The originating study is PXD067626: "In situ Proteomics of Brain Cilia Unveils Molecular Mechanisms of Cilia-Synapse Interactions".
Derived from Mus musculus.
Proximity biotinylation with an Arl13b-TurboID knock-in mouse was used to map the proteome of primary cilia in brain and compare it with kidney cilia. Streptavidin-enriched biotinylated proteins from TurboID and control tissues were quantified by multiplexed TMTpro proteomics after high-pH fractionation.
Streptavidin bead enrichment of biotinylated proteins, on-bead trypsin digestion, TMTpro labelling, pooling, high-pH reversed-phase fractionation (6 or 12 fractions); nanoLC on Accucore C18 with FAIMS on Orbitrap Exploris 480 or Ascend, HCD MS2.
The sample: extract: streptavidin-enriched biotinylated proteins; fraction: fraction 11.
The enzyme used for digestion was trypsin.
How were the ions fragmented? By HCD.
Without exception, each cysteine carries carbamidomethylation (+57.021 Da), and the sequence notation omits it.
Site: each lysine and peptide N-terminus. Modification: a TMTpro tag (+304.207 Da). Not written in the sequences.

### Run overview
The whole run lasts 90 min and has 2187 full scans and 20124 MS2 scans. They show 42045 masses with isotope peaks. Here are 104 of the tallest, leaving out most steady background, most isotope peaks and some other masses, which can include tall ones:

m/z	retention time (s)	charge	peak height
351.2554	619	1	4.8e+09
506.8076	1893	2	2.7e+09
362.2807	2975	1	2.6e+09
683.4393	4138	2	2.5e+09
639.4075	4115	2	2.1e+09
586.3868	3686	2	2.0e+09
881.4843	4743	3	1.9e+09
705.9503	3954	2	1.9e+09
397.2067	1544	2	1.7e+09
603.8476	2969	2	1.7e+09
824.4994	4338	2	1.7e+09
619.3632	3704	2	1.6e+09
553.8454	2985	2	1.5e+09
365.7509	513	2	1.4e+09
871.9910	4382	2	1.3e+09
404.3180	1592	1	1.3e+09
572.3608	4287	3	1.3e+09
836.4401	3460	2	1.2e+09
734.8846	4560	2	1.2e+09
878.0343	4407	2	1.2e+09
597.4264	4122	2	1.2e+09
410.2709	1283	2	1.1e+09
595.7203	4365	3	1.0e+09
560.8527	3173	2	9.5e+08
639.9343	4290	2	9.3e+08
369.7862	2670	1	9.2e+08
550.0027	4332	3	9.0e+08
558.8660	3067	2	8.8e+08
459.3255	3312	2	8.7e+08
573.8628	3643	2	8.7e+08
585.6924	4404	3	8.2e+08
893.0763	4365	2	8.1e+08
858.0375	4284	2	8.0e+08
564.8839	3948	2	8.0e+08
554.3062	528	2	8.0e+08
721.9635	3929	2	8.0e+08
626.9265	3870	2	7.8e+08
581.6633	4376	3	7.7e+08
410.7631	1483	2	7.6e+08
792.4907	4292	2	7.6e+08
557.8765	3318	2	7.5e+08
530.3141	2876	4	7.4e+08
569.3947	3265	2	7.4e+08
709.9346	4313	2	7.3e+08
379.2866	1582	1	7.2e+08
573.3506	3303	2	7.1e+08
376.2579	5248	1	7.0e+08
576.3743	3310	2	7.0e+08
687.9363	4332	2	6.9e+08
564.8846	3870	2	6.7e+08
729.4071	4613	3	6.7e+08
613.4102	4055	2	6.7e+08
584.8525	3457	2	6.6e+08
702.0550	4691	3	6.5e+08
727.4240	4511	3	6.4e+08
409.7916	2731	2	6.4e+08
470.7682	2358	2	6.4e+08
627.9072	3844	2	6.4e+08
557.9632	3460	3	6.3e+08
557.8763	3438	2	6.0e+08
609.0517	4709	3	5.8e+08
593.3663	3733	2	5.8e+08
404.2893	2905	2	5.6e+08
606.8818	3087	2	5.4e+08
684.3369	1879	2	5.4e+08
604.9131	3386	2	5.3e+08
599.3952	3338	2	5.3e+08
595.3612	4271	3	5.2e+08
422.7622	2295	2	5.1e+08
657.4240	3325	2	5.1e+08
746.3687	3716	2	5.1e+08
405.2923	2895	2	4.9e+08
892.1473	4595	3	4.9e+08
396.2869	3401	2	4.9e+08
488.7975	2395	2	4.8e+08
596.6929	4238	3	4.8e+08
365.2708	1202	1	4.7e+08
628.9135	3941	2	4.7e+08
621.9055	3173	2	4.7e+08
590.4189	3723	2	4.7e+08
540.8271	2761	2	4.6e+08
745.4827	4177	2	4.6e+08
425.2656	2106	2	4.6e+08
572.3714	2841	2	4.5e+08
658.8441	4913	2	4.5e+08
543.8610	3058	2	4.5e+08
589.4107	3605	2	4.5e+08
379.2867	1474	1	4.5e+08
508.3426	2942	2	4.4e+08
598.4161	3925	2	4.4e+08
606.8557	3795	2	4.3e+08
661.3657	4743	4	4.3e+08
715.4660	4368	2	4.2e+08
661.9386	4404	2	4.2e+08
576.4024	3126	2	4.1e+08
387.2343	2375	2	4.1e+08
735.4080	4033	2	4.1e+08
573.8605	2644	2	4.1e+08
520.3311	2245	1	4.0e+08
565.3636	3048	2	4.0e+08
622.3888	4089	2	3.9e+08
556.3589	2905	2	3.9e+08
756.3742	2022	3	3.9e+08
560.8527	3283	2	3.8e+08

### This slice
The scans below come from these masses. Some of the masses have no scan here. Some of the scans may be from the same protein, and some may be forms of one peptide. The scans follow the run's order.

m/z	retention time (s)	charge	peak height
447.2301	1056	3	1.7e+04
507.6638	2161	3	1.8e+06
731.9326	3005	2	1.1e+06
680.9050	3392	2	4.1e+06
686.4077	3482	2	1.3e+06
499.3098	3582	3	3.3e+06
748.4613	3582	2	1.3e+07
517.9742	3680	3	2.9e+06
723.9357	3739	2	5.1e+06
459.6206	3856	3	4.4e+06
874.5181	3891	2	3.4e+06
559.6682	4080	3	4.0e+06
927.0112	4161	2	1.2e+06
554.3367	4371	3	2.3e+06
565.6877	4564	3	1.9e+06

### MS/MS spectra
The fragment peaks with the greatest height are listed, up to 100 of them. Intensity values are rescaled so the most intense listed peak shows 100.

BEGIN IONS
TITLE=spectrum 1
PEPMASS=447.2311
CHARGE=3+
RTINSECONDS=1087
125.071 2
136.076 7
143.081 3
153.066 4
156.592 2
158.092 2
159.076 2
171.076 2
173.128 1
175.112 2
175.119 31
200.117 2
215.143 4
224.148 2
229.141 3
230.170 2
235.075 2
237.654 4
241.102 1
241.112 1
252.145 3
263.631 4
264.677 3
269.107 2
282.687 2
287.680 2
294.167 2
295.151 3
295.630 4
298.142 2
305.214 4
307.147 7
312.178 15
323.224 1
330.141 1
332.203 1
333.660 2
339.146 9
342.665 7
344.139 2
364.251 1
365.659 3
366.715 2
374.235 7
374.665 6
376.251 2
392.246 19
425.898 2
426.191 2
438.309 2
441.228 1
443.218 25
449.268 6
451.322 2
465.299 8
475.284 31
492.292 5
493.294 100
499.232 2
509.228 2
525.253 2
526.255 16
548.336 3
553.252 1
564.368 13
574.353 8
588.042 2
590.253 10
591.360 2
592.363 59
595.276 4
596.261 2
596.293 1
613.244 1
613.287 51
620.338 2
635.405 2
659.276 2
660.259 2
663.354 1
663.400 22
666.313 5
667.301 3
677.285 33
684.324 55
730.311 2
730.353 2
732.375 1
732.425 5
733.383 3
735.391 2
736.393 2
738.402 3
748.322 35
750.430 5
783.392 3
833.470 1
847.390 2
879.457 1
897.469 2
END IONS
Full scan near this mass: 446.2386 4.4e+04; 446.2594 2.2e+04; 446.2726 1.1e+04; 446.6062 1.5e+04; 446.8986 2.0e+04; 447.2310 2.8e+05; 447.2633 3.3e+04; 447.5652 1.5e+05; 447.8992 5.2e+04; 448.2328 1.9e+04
Explained peaks:
ion	m/z
y1	175.119
y2	312.178
y2^2	156.592
y3	443.218
y4	590.253
y4^2	295.630
y5	677.285
y5^2	339.146
y6	748.322
y6^2	374.665
y7	847.390
b1	392.246
b2	493.294
b3	592.363
b4	663.400
b5	750.430
b6	897.469
y1-NH3	158.092
y2-H2O	294.167
y2-NH3	295.151
y3-NH3	426.191
y4-CH4SO	526.255
y4-CH4SO^2	263.631
y5-CH4SO	613.287
y5-H2O	659.276
y5-NH3	660.259
y5-CH4SO^2	307.147
y5-H2O^2	330.141
y6-CH4SO	684.324
y6-H2O	730.311
y6-CH4SO^2	342.665
y6-H2O^2	365.659
y7-CH4SO	783.392
b2-H2O	475.284
b3-H2O	574.353
b5-H2O	732.425
b6-CH4SO	833.470
b6-H2O	879.457
a1	364.251
a2	465.299
a3	564.368
a4	635.405
prec-CH4SO^3	425.898
prec-H2O^3	441.228
internal-AS	159.076
internal-SM[Oxidation]	235.075
internal-MH-CO	241.112
internal-MH	269.107
cleaved tag	305.214
Hits: {"STVASM[Oxidation]MHR": "very strong, 99%"}

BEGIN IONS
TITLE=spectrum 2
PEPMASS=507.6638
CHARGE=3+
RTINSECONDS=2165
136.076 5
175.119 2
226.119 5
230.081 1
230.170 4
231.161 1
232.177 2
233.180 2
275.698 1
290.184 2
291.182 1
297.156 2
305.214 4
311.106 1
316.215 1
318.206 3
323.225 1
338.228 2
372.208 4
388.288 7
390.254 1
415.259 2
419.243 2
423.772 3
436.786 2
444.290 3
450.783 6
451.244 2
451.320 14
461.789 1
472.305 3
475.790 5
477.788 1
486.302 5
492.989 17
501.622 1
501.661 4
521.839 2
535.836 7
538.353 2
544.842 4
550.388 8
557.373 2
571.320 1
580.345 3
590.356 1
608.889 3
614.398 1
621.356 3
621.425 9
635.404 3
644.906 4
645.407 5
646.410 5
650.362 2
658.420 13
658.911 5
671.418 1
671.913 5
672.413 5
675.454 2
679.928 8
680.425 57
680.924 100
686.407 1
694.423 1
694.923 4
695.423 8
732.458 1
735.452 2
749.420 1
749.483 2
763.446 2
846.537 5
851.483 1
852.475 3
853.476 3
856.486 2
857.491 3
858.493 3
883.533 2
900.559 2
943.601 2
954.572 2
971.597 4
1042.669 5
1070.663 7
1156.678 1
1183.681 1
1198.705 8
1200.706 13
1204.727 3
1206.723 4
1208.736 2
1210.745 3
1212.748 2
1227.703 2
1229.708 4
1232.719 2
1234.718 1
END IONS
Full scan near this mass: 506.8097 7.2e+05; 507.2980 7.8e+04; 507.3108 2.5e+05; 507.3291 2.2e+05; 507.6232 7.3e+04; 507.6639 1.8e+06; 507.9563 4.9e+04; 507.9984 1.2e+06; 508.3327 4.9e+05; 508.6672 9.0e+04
Explained peaks:
ion	m/z
y1	451.320
y2	550.388
y2^2	275.698
y3	621.425
y4	749.483
y5	846.537
y5^2	423.772
b1^2	231.161
b3	675.454
b3^2	338.228
b5	900.559
b5^2	450.783
b6	971.597
b6^2	486.302
b7	1070.663
b7^2	535.836
y4-NH3	732.458
y5-NH3^2	415.259
b2-NH3	557.373
b3-NH3	658.420
b5-NH3	883.533
b6-NH3	954.572
b6-NH3^2	477.788
a6	943.601
a7	1042.669
prec-H2O^3	501.661
internal-PQA	297.156
cleaved tag	305.214
Hits: {"RLTPQAVK": "very strong, 99%"}

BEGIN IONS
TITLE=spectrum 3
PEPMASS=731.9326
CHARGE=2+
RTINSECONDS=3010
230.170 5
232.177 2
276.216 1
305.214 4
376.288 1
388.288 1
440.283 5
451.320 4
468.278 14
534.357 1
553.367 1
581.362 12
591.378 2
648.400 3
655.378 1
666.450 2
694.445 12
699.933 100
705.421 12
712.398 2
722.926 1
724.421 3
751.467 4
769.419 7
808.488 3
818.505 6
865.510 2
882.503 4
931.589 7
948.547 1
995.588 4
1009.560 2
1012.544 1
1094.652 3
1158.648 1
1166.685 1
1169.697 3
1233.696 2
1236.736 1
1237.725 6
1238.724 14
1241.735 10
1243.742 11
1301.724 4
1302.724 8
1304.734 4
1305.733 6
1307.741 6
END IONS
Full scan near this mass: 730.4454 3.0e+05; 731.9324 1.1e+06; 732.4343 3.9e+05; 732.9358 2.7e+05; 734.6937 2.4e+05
Explained peaks:
ion	m/z
y1	451.320
y3	655.378
y4	712.398
y5	769.419
y6	882.503
y7	995.588
b1	468.278
b2	581.362
b3	694.445
b4	751.467
b5	808.488
b6	865.510
b7	1012.544
y2-CH4SO	534.357
y3-CH4SO	591.378
y4-CH4SO	648.400
y5-CH4SO	705.421
y6-CH4SO	818.505
y7-CH4SO	931.589
b7-CH4SO	948.547
a1	440.283
a2	553.367
a3	666.450
prec-CH4SO^2	699.933
prec-H2O^2	722.926
cleaved tag	305.214
Hits: {"YLLGGGM[Oxidation]K": "very strong, 99%"}

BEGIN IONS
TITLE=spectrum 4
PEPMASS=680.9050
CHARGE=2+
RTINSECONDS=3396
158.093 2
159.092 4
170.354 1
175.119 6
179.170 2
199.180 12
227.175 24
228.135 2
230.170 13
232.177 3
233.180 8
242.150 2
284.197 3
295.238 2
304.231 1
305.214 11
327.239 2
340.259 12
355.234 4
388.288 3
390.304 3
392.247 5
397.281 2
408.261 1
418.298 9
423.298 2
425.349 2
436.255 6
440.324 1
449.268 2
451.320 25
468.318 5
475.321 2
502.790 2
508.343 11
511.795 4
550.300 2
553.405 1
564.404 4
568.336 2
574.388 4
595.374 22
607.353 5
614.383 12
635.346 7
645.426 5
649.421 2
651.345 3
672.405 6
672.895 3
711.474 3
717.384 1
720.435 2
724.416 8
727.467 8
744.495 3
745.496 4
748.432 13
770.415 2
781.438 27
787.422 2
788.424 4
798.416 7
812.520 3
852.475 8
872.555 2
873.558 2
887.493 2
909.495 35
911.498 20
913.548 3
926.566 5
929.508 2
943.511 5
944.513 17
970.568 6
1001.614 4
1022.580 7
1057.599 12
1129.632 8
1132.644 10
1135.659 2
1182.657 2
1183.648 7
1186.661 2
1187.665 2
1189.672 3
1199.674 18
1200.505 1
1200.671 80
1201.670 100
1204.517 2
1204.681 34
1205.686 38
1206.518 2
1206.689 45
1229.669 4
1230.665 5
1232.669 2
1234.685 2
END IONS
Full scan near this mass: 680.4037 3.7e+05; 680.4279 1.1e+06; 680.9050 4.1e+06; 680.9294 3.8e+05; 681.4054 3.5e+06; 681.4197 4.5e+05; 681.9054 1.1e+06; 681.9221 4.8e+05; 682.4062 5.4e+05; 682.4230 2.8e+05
Explained peaks:
ion	m/z
y1	175.119
y6	787.422
y8	943.511
b1	418.298
b2	475.321
b3	574.388
b4	645.426
b5	744.495
b6	872.555
y1-NH3	158.093
a1	390.304
imm. W	159.092
cleaved tag	305.214
b6+i	873.558
Hits: {"IGVAVQQWR": "strong, 90%"}

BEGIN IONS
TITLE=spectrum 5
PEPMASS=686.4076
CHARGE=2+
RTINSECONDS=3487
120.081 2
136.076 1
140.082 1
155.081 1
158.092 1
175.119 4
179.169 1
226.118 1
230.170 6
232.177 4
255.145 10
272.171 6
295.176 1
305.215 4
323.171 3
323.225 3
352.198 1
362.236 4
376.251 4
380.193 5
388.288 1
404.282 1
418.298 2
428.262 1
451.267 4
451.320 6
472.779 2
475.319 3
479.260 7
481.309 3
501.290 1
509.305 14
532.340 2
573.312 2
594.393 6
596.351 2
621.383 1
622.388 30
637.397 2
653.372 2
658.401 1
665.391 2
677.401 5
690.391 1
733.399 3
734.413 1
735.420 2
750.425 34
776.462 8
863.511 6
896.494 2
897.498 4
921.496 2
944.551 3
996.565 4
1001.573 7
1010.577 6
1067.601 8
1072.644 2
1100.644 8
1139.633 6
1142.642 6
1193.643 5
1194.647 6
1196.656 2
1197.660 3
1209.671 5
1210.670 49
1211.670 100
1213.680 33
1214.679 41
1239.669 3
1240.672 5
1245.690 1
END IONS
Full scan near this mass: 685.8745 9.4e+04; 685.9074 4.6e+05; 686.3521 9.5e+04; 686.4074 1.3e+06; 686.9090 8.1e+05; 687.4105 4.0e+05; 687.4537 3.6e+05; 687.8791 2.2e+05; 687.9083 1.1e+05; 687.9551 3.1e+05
Explained peaks:
ion	m/z
y1	175.119
y2	272.171
y4	428.262
y6	596.351
y7	653.372
y8	750.425
y9	863.511
y10	1010.577
b1	362.236
b2	509.305
b3	622.388
b5	776.462
b7	944.551
b8	1001.573
b9	1100.644
y1-NH3	158.092
y2-NH3	255.145
y8-NH3	733.399
a2	481.309
a3	594.393
a9	1072.644
prec-H2O^2	677.401
internal-GPA	226.118
internal-PGPA	323.171
internal-PGPAG	380.193
internal-PGPAGV	479.260
imm. F	120.081
cleaved tag	305.215
Hits: {"GFLPGPAGVPR": "very strong, 99%"}

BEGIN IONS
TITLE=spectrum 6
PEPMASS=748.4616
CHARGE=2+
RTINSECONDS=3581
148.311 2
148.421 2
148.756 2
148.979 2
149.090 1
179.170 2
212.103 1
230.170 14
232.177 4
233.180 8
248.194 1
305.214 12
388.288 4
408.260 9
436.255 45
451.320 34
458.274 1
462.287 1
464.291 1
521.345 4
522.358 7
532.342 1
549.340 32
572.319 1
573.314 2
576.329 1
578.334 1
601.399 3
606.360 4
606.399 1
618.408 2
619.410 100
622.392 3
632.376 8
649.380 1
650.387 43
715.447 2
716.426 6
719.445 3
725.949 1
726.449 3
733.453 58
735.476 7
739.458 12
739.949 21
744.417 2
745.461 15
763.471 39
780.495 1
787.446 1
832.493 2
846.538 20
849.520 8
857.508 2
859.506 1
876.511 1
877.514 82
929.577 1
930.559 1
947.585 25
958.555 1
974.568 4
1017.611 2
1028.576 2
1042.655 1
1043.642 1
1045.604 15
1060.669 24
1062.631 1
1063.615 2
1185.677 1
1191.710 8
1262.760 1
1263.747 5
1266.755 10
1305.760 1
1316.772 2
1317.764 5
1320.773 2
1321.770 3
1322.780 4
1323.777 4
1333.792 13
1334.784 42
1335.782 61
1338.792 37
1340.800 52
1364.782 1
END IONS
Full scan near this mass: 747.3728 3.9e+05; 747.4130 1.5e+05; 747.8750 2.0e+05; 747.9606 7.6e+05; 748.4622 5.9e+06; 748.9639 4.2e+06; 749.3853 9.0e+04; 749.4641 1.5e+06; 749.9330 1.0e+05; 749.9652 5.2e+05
Explained peaks:
ion	m/z
y1	451.320
y2	522.358
y3	619.410
y4	733.453
y5	846.538
y6	947.585
y7	1060.669
b1	436.255
b2	549.340
b3	650.387
b4	763.471
b5	877.514
b6	974.568
b7	1045.604
y3-H2O	601.399
y4-H2O	715.447
y4-NH3	716.426
y6-H2O	929.577
y6-NH3	930.559
y7-H2O	1042.655
y7-NH3	1043.642
b3-H2O	632.376
b4-H2O	745.461
b5-H2O	859.506
b7-NH3	1028.576
a1	408.260
a2	521.345
a3	622.392
a4	735.476
a5	849.520
a7	1017.611
prec-H2O^2	739.458
prec-NH3^2	739.949
internal-NP	212.103
cleaved tag	305.214
Hits: {"MLTINPAK": "very strong, 99%"}

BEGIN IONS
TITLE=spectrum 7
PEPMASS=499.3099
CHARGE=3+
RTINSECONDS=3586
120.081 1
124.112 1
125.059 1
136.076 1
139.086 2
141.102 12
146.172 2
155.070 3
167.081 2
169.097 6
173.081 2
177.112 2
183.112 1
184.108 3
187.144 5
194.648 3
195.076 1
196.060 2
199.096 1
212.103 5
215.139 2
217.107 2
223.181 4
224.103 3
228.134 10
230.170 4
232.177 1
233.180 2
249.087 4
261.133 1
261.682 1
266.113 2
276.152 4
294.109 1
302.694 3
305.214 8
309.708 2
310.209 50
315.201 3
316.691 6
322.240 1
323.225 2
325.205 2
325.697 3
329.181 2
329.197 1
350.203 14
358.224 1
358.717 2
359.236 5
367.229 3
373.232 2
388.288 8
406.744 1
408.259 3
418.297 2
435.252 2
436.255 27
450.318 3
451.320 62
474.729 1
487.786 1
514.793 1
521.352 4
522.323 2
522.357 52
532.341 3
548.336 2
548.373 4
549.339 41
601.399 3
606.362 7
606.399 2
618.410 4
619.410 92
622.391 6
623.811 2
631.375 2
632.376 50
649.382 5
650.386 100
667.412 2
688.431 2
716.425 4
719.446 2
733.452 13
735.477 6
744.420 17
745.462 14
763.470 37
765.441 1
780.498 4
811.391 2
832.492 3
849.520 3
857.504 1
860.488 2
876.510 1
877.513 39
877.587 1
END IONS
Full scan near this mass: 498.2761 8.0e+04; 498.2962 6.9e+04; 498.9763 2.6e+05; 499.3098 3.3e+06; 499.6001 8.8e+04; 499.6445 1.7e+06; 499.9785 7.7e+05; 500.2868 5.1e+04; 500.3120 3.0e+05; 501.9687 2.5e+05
The same neutral mass as scan 6, at another charge and at about the same time. The peaks in common include that scan's b2, b3, b4, b5, y1, y2, y3 and y4.
Explained peaks:
ion	m/z
y1	451.320
y2	522.357
y2^2	261.682
y3	619.410
y3^2	310.209
y4	733.452
y4^2	367.229
b1	436.255
b2	549.339
b3	650.386
b4	763.470
b5	877.513
y3-H2O	601.399
y4-NH3	716.425
y4-NH3^2	358.717
y7-NH3^2	522.323
b3-H2O	632.376
b4-H2O	745.462
b5-NH3	860.488
a1	408.259
a3	622.391
a4	735.477
a5	849.520
internal-PA-CO	141.102
internal-PA	169.097
internal-NP-CO	184.108
internal-LT-CO	187.144
internal-NP	212.103
internal-LT	215.139
internal-IN	228.134
internal-TIN	329.181
cleaved tag	305.214
Hits: {"MLTINPAK": "very strong, 99%"}

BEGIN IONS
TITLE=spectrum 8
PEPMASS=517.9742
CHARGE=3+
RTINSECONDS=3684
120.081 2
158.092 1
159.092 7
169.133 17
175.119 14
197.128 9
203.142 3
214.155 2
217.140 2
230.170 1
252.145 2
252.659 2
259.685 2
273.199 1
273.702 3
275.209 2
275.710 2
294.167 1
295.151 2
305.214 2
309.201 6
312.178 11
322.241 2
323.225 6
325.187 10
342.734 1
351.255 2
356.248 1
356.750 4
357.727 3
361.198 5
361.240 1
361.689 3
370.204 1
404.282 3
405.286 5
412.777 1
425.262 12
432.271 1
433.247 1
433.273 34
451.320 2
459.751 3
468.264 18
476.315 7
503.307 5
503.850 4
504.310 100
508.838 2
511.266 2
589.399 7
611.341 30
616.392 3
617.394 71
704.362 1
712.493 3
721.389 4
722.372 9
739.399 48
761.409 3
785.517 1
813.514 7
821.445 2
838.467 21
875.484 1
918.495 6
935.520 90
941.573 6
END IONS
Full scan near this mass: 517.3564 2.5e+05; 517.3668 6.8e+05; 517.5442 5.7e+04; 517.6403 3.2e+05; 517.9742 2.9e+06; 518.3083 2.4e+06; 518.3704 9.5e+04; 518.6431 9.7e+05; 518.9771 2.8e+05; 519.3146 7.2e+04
Explained peaks:
ion	m/z
y1	175.119
y2	312.178
y3	425.262
y4	611.341
y5	739.399
y5^2	370.204
y6	838.467
y7	935.520
y7^2	468.264
b1	433.273
b2	504.310
b3	617.394
b5	813.514
b6	941.573
y1-NH3	158.092
y2-H2O	294.167
y2-NH3	295.151
y5-NH3	722.372
y5-NH3^2	361.689
y6-NH3	821.445
y7-NH3	918.495
y7-NH3^2	459.751
a2	476.315
a3	589.399
a5	785.517
internal-PV-CO	169.133
internal-PV	197.128
internal-PVQ	325.187
internal-PVQW	511.266
internal-PVQWLH	761.409
imm. W	159.092
cleaved tag	305.214
Hits: {"QALPVQWLHR": "very strong, 99%"}

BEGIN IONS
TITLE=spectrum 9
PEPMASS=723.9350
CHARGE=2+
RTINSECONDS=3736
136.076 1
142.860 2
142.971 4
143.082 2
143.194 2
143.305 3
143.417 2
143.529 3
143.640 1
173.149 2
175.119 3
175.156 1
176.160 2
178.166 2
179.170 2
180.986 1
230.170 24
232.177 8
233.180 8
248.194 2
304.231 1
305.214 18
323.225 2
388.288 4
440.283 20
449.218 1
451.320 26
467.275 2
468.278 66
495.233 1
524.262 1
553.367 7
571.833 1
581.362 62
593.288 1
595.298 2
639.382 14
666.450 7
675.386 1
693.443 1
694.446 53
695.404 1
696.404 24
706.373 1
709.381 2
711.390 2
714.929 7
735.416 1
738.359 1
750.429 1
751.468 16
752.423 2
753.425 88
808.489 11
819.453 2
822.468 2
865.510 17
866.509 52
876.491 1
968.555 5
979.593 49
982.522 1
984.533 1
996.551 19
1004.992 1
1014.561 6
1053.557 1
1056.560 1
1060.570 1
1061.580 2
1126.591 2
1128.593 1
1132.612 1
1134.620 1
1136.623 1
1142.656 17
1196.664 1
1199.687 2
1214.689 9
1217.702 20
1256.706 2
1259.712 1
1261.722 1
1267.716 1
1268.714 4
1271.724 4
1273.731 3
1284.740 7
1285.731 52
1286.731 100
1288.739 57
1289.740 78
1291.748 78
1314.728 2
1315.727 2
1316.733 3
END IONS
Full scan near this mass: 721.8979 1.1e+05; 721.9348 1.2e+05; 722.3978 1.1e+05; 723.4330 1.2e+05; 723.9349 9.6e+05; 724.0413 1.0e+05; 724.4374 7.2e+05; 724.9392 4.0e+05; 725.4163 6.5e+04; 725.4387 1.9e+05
Compared with scan 3, this peptide measures about 16.00 Da lighter. Shared peaks include scan 3's b1, b2, b3, b4, b5, b6 and y1. Shifted by that mass: that scan's b7 to 996.551, y3 to 639.382, y4 to 696.404, y5 to 753.425, y6 to 866.509.
Explained peaks:
ion	m/z
y1	451.320
y3	639.382
y4	696.404
y5	753.425
y6	866.509
y7	979.593
b1	468.278
b2	581.362
b3	694.446
b4	751.468
b5	808.489
b6	865.510
b7	996.551
a1	440.283
a2	553.367
a3	666.450
a7	968.555
prec-H2O^2	714.929
imm. Y	136.076
cleaved tag	305.214
Hits: {"YLLGGGMK": "very strong, 99%"}

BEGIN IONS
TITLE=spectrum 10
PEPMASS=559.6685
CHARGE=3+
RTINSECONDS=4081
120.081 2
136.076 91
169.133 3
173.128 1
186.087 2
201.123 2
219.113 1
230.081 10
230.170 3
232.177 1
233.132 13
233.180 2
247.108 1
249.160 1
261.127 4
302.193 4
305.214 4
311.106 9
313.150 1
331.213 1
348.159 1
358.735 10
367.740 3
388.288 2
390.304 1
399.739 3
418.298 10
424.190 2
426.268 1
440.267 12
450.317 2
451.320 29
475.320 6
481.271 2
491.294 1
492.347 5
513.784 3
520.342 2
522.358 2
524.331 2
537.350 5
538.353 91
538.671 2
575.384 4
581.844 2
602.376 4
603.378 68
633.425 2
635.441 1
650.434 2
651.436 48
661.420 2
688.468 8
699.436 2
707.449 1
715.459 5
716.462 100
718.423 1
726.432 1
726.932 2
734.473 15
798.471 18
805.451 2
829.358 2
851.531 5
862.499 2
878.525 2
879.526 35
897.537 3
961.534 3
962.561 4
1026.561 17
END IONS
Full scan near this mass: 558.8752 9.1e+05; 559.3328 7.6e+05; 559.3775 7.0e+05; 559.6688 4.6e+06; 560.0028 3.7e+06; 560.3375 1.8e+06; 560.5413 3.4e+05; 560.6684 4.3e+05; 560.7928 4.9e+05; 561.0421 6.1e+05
Explained peaks:
ion	m/z
y1	451.320
y2	538.353
y3	651.436
y4	798.471
y4^2	399.739
y5	961.534
y5^2	481.271
b1	418.298
b2	475.320
b3	603.378
b4	716.462
b5	879.526
b6	1026.561
y2-H2O	520.342
y3-H2O	633.425
y4-CH4SO	734.473
y4-CH4SO^2	367.740
y5-CH4SO	897.537
b4-NH3	699.436
b5-NH3	862.499
b6-CH4SO	962.561
a1	390.304
a3	575.384
a4	688.468
a5	851.531
internal-IS-CO	173.128
internal-GQ	186.087
internal-IS	201.123
internal-M[Oxidation]I-CO	233.132
internal-M[Oxidation]I	261.127
internal-YM[Oxidation]	311.106
internal-M[Oxidation]IS	348.159
internal-LYM[Oxidation]	424.190
imm. Y	136.076
cleaved tag	305.214
Hits: {"IGQLYM[Oxidation]ISK": "very strong, 99%"}

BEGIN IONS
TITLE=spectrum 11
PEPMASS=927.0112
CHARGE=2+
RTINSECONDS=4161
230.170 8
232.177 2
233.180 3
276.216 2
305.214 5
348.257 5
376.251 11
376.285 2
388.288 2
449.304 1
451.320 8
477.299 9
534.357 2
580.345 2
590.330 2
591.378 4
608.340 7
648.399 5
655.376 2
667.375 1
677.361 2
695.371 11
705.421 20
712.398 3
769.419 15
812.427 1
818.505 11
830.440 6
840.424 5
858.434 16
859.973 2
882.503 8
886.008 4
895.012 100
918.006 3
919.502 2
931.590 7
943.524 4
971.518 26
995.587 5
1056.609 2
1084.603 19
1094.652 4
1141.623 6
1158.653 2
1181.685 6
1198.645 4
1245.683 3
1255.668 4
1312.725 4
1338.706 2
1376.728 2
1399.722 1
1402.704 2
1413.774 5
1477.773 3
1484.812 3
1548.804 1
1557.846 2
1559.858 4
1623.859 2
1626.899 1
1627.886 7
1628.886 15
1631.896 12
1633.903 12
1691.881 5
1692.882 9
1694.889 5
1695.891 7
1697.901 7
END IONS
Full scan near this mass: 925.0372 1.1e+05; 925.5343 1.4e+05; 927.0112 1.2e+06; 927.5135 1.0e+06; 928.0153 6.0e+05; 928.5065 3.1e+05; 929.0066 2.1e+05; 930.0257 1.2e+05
Compared with scan 3, this peptide measures about 390.16 Da heavier. Recurring here: that scan's y1, y3, y4, y5, y6 and y7. Moved by the same mass: that scan's b1 to 858.434 (b5 here), b2 to 971.518 (b6 here), b3 to 1084.603 (b7 here), b4 to 1141.623 (b8 here), b5 to 1198.645 (b9 here).
Explained peaks:
ion	m/z
y1	451.320
y3	655.376
y4	712.398
y5	769.419
y6	882.503
y7	995.587
y8	1158.653
y9	1245.683
y10	1376.728
y11	1477.773
b1	376.251
b2	477.299
b3	608.340
b4	695.371
b5	858.434
b6	971.518
b7	1084.603
b8	1141.623
b9	1198.645
b10	1255.668
b11	1402.704
y2-CH4SO	534.357
y3-CH4SO	591.378
y4-CH4SO	648.399
y5-CH4SO	705.421
y6-CH4SO	818.505
y7-CH4SO	931.590
y8-CH4SO	1094.652
y9-CH4SO	1181.685
y10-CH4SO	1312.725
y11-CH4SO	1413.774
b3-H2O	590.330
b4-H2O	677.361
b5-H2O	840.424
b11-CH4SO	1338.706
a1	348.257
a2	449.304
a3	580.345
a4	667.375
a5	830.440
a6	943.524
a7	1056.609
prec-CH4SO^2	895.012
prec-H2O^2	918.006
cleaved tag	305.214
Hits: {"ATMSYLLGGGM[Oxidation]K": "very strong, 99%"}

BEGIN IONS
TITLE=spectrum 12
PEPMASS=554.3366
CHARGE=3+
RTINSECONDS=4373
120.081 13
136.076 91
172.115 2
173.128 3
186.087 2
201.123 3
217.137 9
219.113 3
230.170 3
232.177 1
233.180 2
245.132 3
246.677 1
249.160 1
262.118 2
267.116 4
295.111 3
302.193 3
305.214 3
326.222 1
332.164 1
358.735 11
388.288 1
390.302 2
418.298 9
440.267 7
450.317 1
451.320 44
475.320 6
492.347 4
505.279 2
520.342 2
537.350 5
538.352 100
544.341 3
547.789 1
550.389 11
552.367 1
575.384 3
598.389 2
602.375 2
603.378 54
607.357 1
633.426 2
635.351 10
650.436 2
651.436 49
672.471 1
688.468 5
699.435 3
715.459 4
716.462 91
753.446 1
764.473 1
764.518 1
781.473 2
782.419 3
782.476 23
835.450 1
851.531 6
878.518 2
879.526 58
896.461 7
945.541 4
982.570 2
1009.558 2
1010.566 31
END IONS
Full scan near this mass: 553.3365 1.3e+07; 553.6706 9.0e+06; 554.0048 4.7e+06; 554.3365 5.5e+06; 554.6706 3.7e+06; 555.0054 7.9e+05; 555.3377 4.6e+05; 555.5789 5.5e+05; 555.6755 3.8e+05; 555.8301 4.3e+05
Against scan 10, the neutral mass is about 16.00 Da lighter. Recurring here: scan 10's b1, b2, b3, b4, b5, y1, y2 and y3. Moved by the same mass: scan 10's b6 to 1010.566, y4 to 782.476, y5 to 945.541.
Explained peaks:
ion	m/z
y1	451.320
y2	538.352
y3	651.436
y3^2	326.222
y4	782.476
y5	945.541
b1	418.298
b2	475.320
b3	603.378
b4	716.462
b5	879.526
b6	1010.566
y2-H2O	520.342
y3-H2O	633.426
y4-H2O	764.473
b4-NH3	699.435
a1	390.302
a3	575.384
a4	688.468
a5	851.531
a6	982.570
internal-IS-CO	173.128
internal-GQ	186.087
internal-IS	201.123
internal-MI-CO	217.137
internal-MI	245.132
internal-YM-CO	267.116
internal-YM	295.111
internal-MIS	332.164
imm. Y	136.076
cleaved tag	305.214
Hits: {"IGQLYMISK": "very strong, 99%"}

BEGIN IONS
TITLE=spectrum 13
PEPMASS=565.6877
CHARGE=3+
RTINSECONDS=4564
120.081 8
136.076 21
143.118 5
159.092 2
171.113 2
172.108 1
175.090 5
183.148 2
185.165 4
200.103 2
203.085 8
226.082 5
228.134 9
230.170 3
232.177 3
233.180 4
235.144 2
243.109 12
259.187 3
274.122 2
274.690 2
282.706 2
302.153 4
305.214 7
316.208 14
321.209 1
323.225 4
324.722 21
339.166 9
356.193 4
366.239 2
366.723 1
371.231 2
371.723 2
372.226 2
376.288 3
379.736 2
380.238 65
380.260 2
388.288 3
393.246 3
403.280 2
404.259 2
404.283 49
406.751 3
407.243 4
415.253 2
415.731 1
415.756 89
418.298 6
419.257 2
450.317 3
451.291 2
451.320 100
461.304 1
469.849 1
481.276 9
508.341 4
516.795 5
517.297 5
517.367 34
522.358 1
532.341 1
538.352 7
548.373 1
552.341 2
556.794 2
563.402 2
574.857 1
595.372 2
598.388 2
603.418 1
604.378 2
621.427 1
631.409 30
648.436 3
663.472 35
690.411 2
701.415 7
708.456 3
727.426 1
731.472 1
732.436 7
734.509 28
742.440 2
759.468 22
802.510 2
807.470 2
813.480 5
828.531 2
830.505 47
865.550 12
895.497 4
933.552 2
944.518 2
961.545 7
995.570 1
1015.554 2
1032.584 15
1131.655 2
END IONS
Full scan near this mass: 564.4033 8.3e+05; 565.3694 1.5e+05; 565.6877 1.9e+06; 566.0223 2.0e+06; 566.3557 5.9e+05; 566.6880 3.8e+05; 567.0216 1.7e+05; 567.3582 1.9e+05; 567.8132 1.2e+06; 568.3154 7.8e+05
Explained peaks:
ion	m/z
y1	451.320
y2^2	282.706
y3	663.472
y4	734.509
y5	865.550
b1	404.283
b2	517.367
b3	631.409
b4	759.468
b5	830.505
b6	961.545
b7	1032.584
b8	1131.655
b4-NH3	742.440
b5-NH3	813.480
b6-NH3	944.518
b7-NH3	1015.554
a1	376.288
a3	603.418
a4	731.472
a5	802.510
a6	933.552
internal-AV-CO	143.118
internal-AV	171.113
internal-QA-CO	172.108
internal-AM-CO	175.090
internal-QA	200.103
internal-AM	203.085
internal-LN	228.134
internal-NQ	243.109
internal-AMA	274.122
internal-MAV	302.153
internal-LNQ	356.193
cleaved tag	305.214
Hits: {"VLNQAMAVIK": "very strong, 99%"}

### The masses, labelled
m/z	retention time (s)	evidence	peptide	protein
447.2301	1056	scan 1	STVASM[Oxidation]MHR	Camk2b (or a close relative)
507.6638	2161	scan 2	RLTPQAVK	Eif2s1
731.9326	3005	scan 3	YLLGGGM[Oxidation]K	Ttc19
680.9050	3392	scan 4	IGVAVQQWR	Ltn1
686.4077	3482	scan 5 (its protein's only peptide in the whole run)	GFLPGPAGVPR	Exoc8 (rests on one peptide)
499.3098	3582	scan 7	MLTINPAK	Camk2b (or a close relative)
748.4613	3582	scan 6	MLTINPAK	Camk2b (or a close relative)
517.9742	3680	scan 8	QALPVQWLHR	Ltn1
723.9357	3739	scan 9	YLLGGGMK	Ttc19
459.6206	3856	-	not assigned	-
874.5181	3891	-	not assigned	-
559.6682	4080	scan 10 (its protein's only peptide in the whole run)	IGQLYM[Oxidation]ISK	Pitpnc1 (rests on one peptide)
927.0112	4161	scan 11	ATMSYLLGGGM[Oxidation]K	Ttc19
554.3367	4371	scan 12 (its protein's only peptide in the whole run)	IGQLYMISK	Pitpnc1 (rests on one peptide)
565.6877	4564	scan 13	VLNQAMAVIK	Eif2s1

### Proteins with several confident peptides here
- Scans 1, 6 and 7: 2 peptides of Calcium/calmodulin-dependent protein kinase type II subunit beta (Camk2b, P28652). These scans cover residues 252-259 and 276-284 of its 542 residues. Each could also come from a close relative.
- Scans 2 and 13: 2 peptides of Eukaryotic translation initiation factor 2 subunit 1 (Eif2s1, Q6ZWX6). These scans cover residues 183-190 and 250-259 of its 315 residues.
- Scans 3, 9 and 11: 2 peptides of Tetratricopeptide repeat protein 19, mitochondrial (Ttc19, Q8CC21). These scans cover residues 152-163 of its 365 residues.
- Scans 4 and 8: 2 peptides of E3 ubiquitin-protein ligase listerin (Ltn1, Q6A009). These scans cover residues 958-967 and 1670-1678 of its 1767 residues.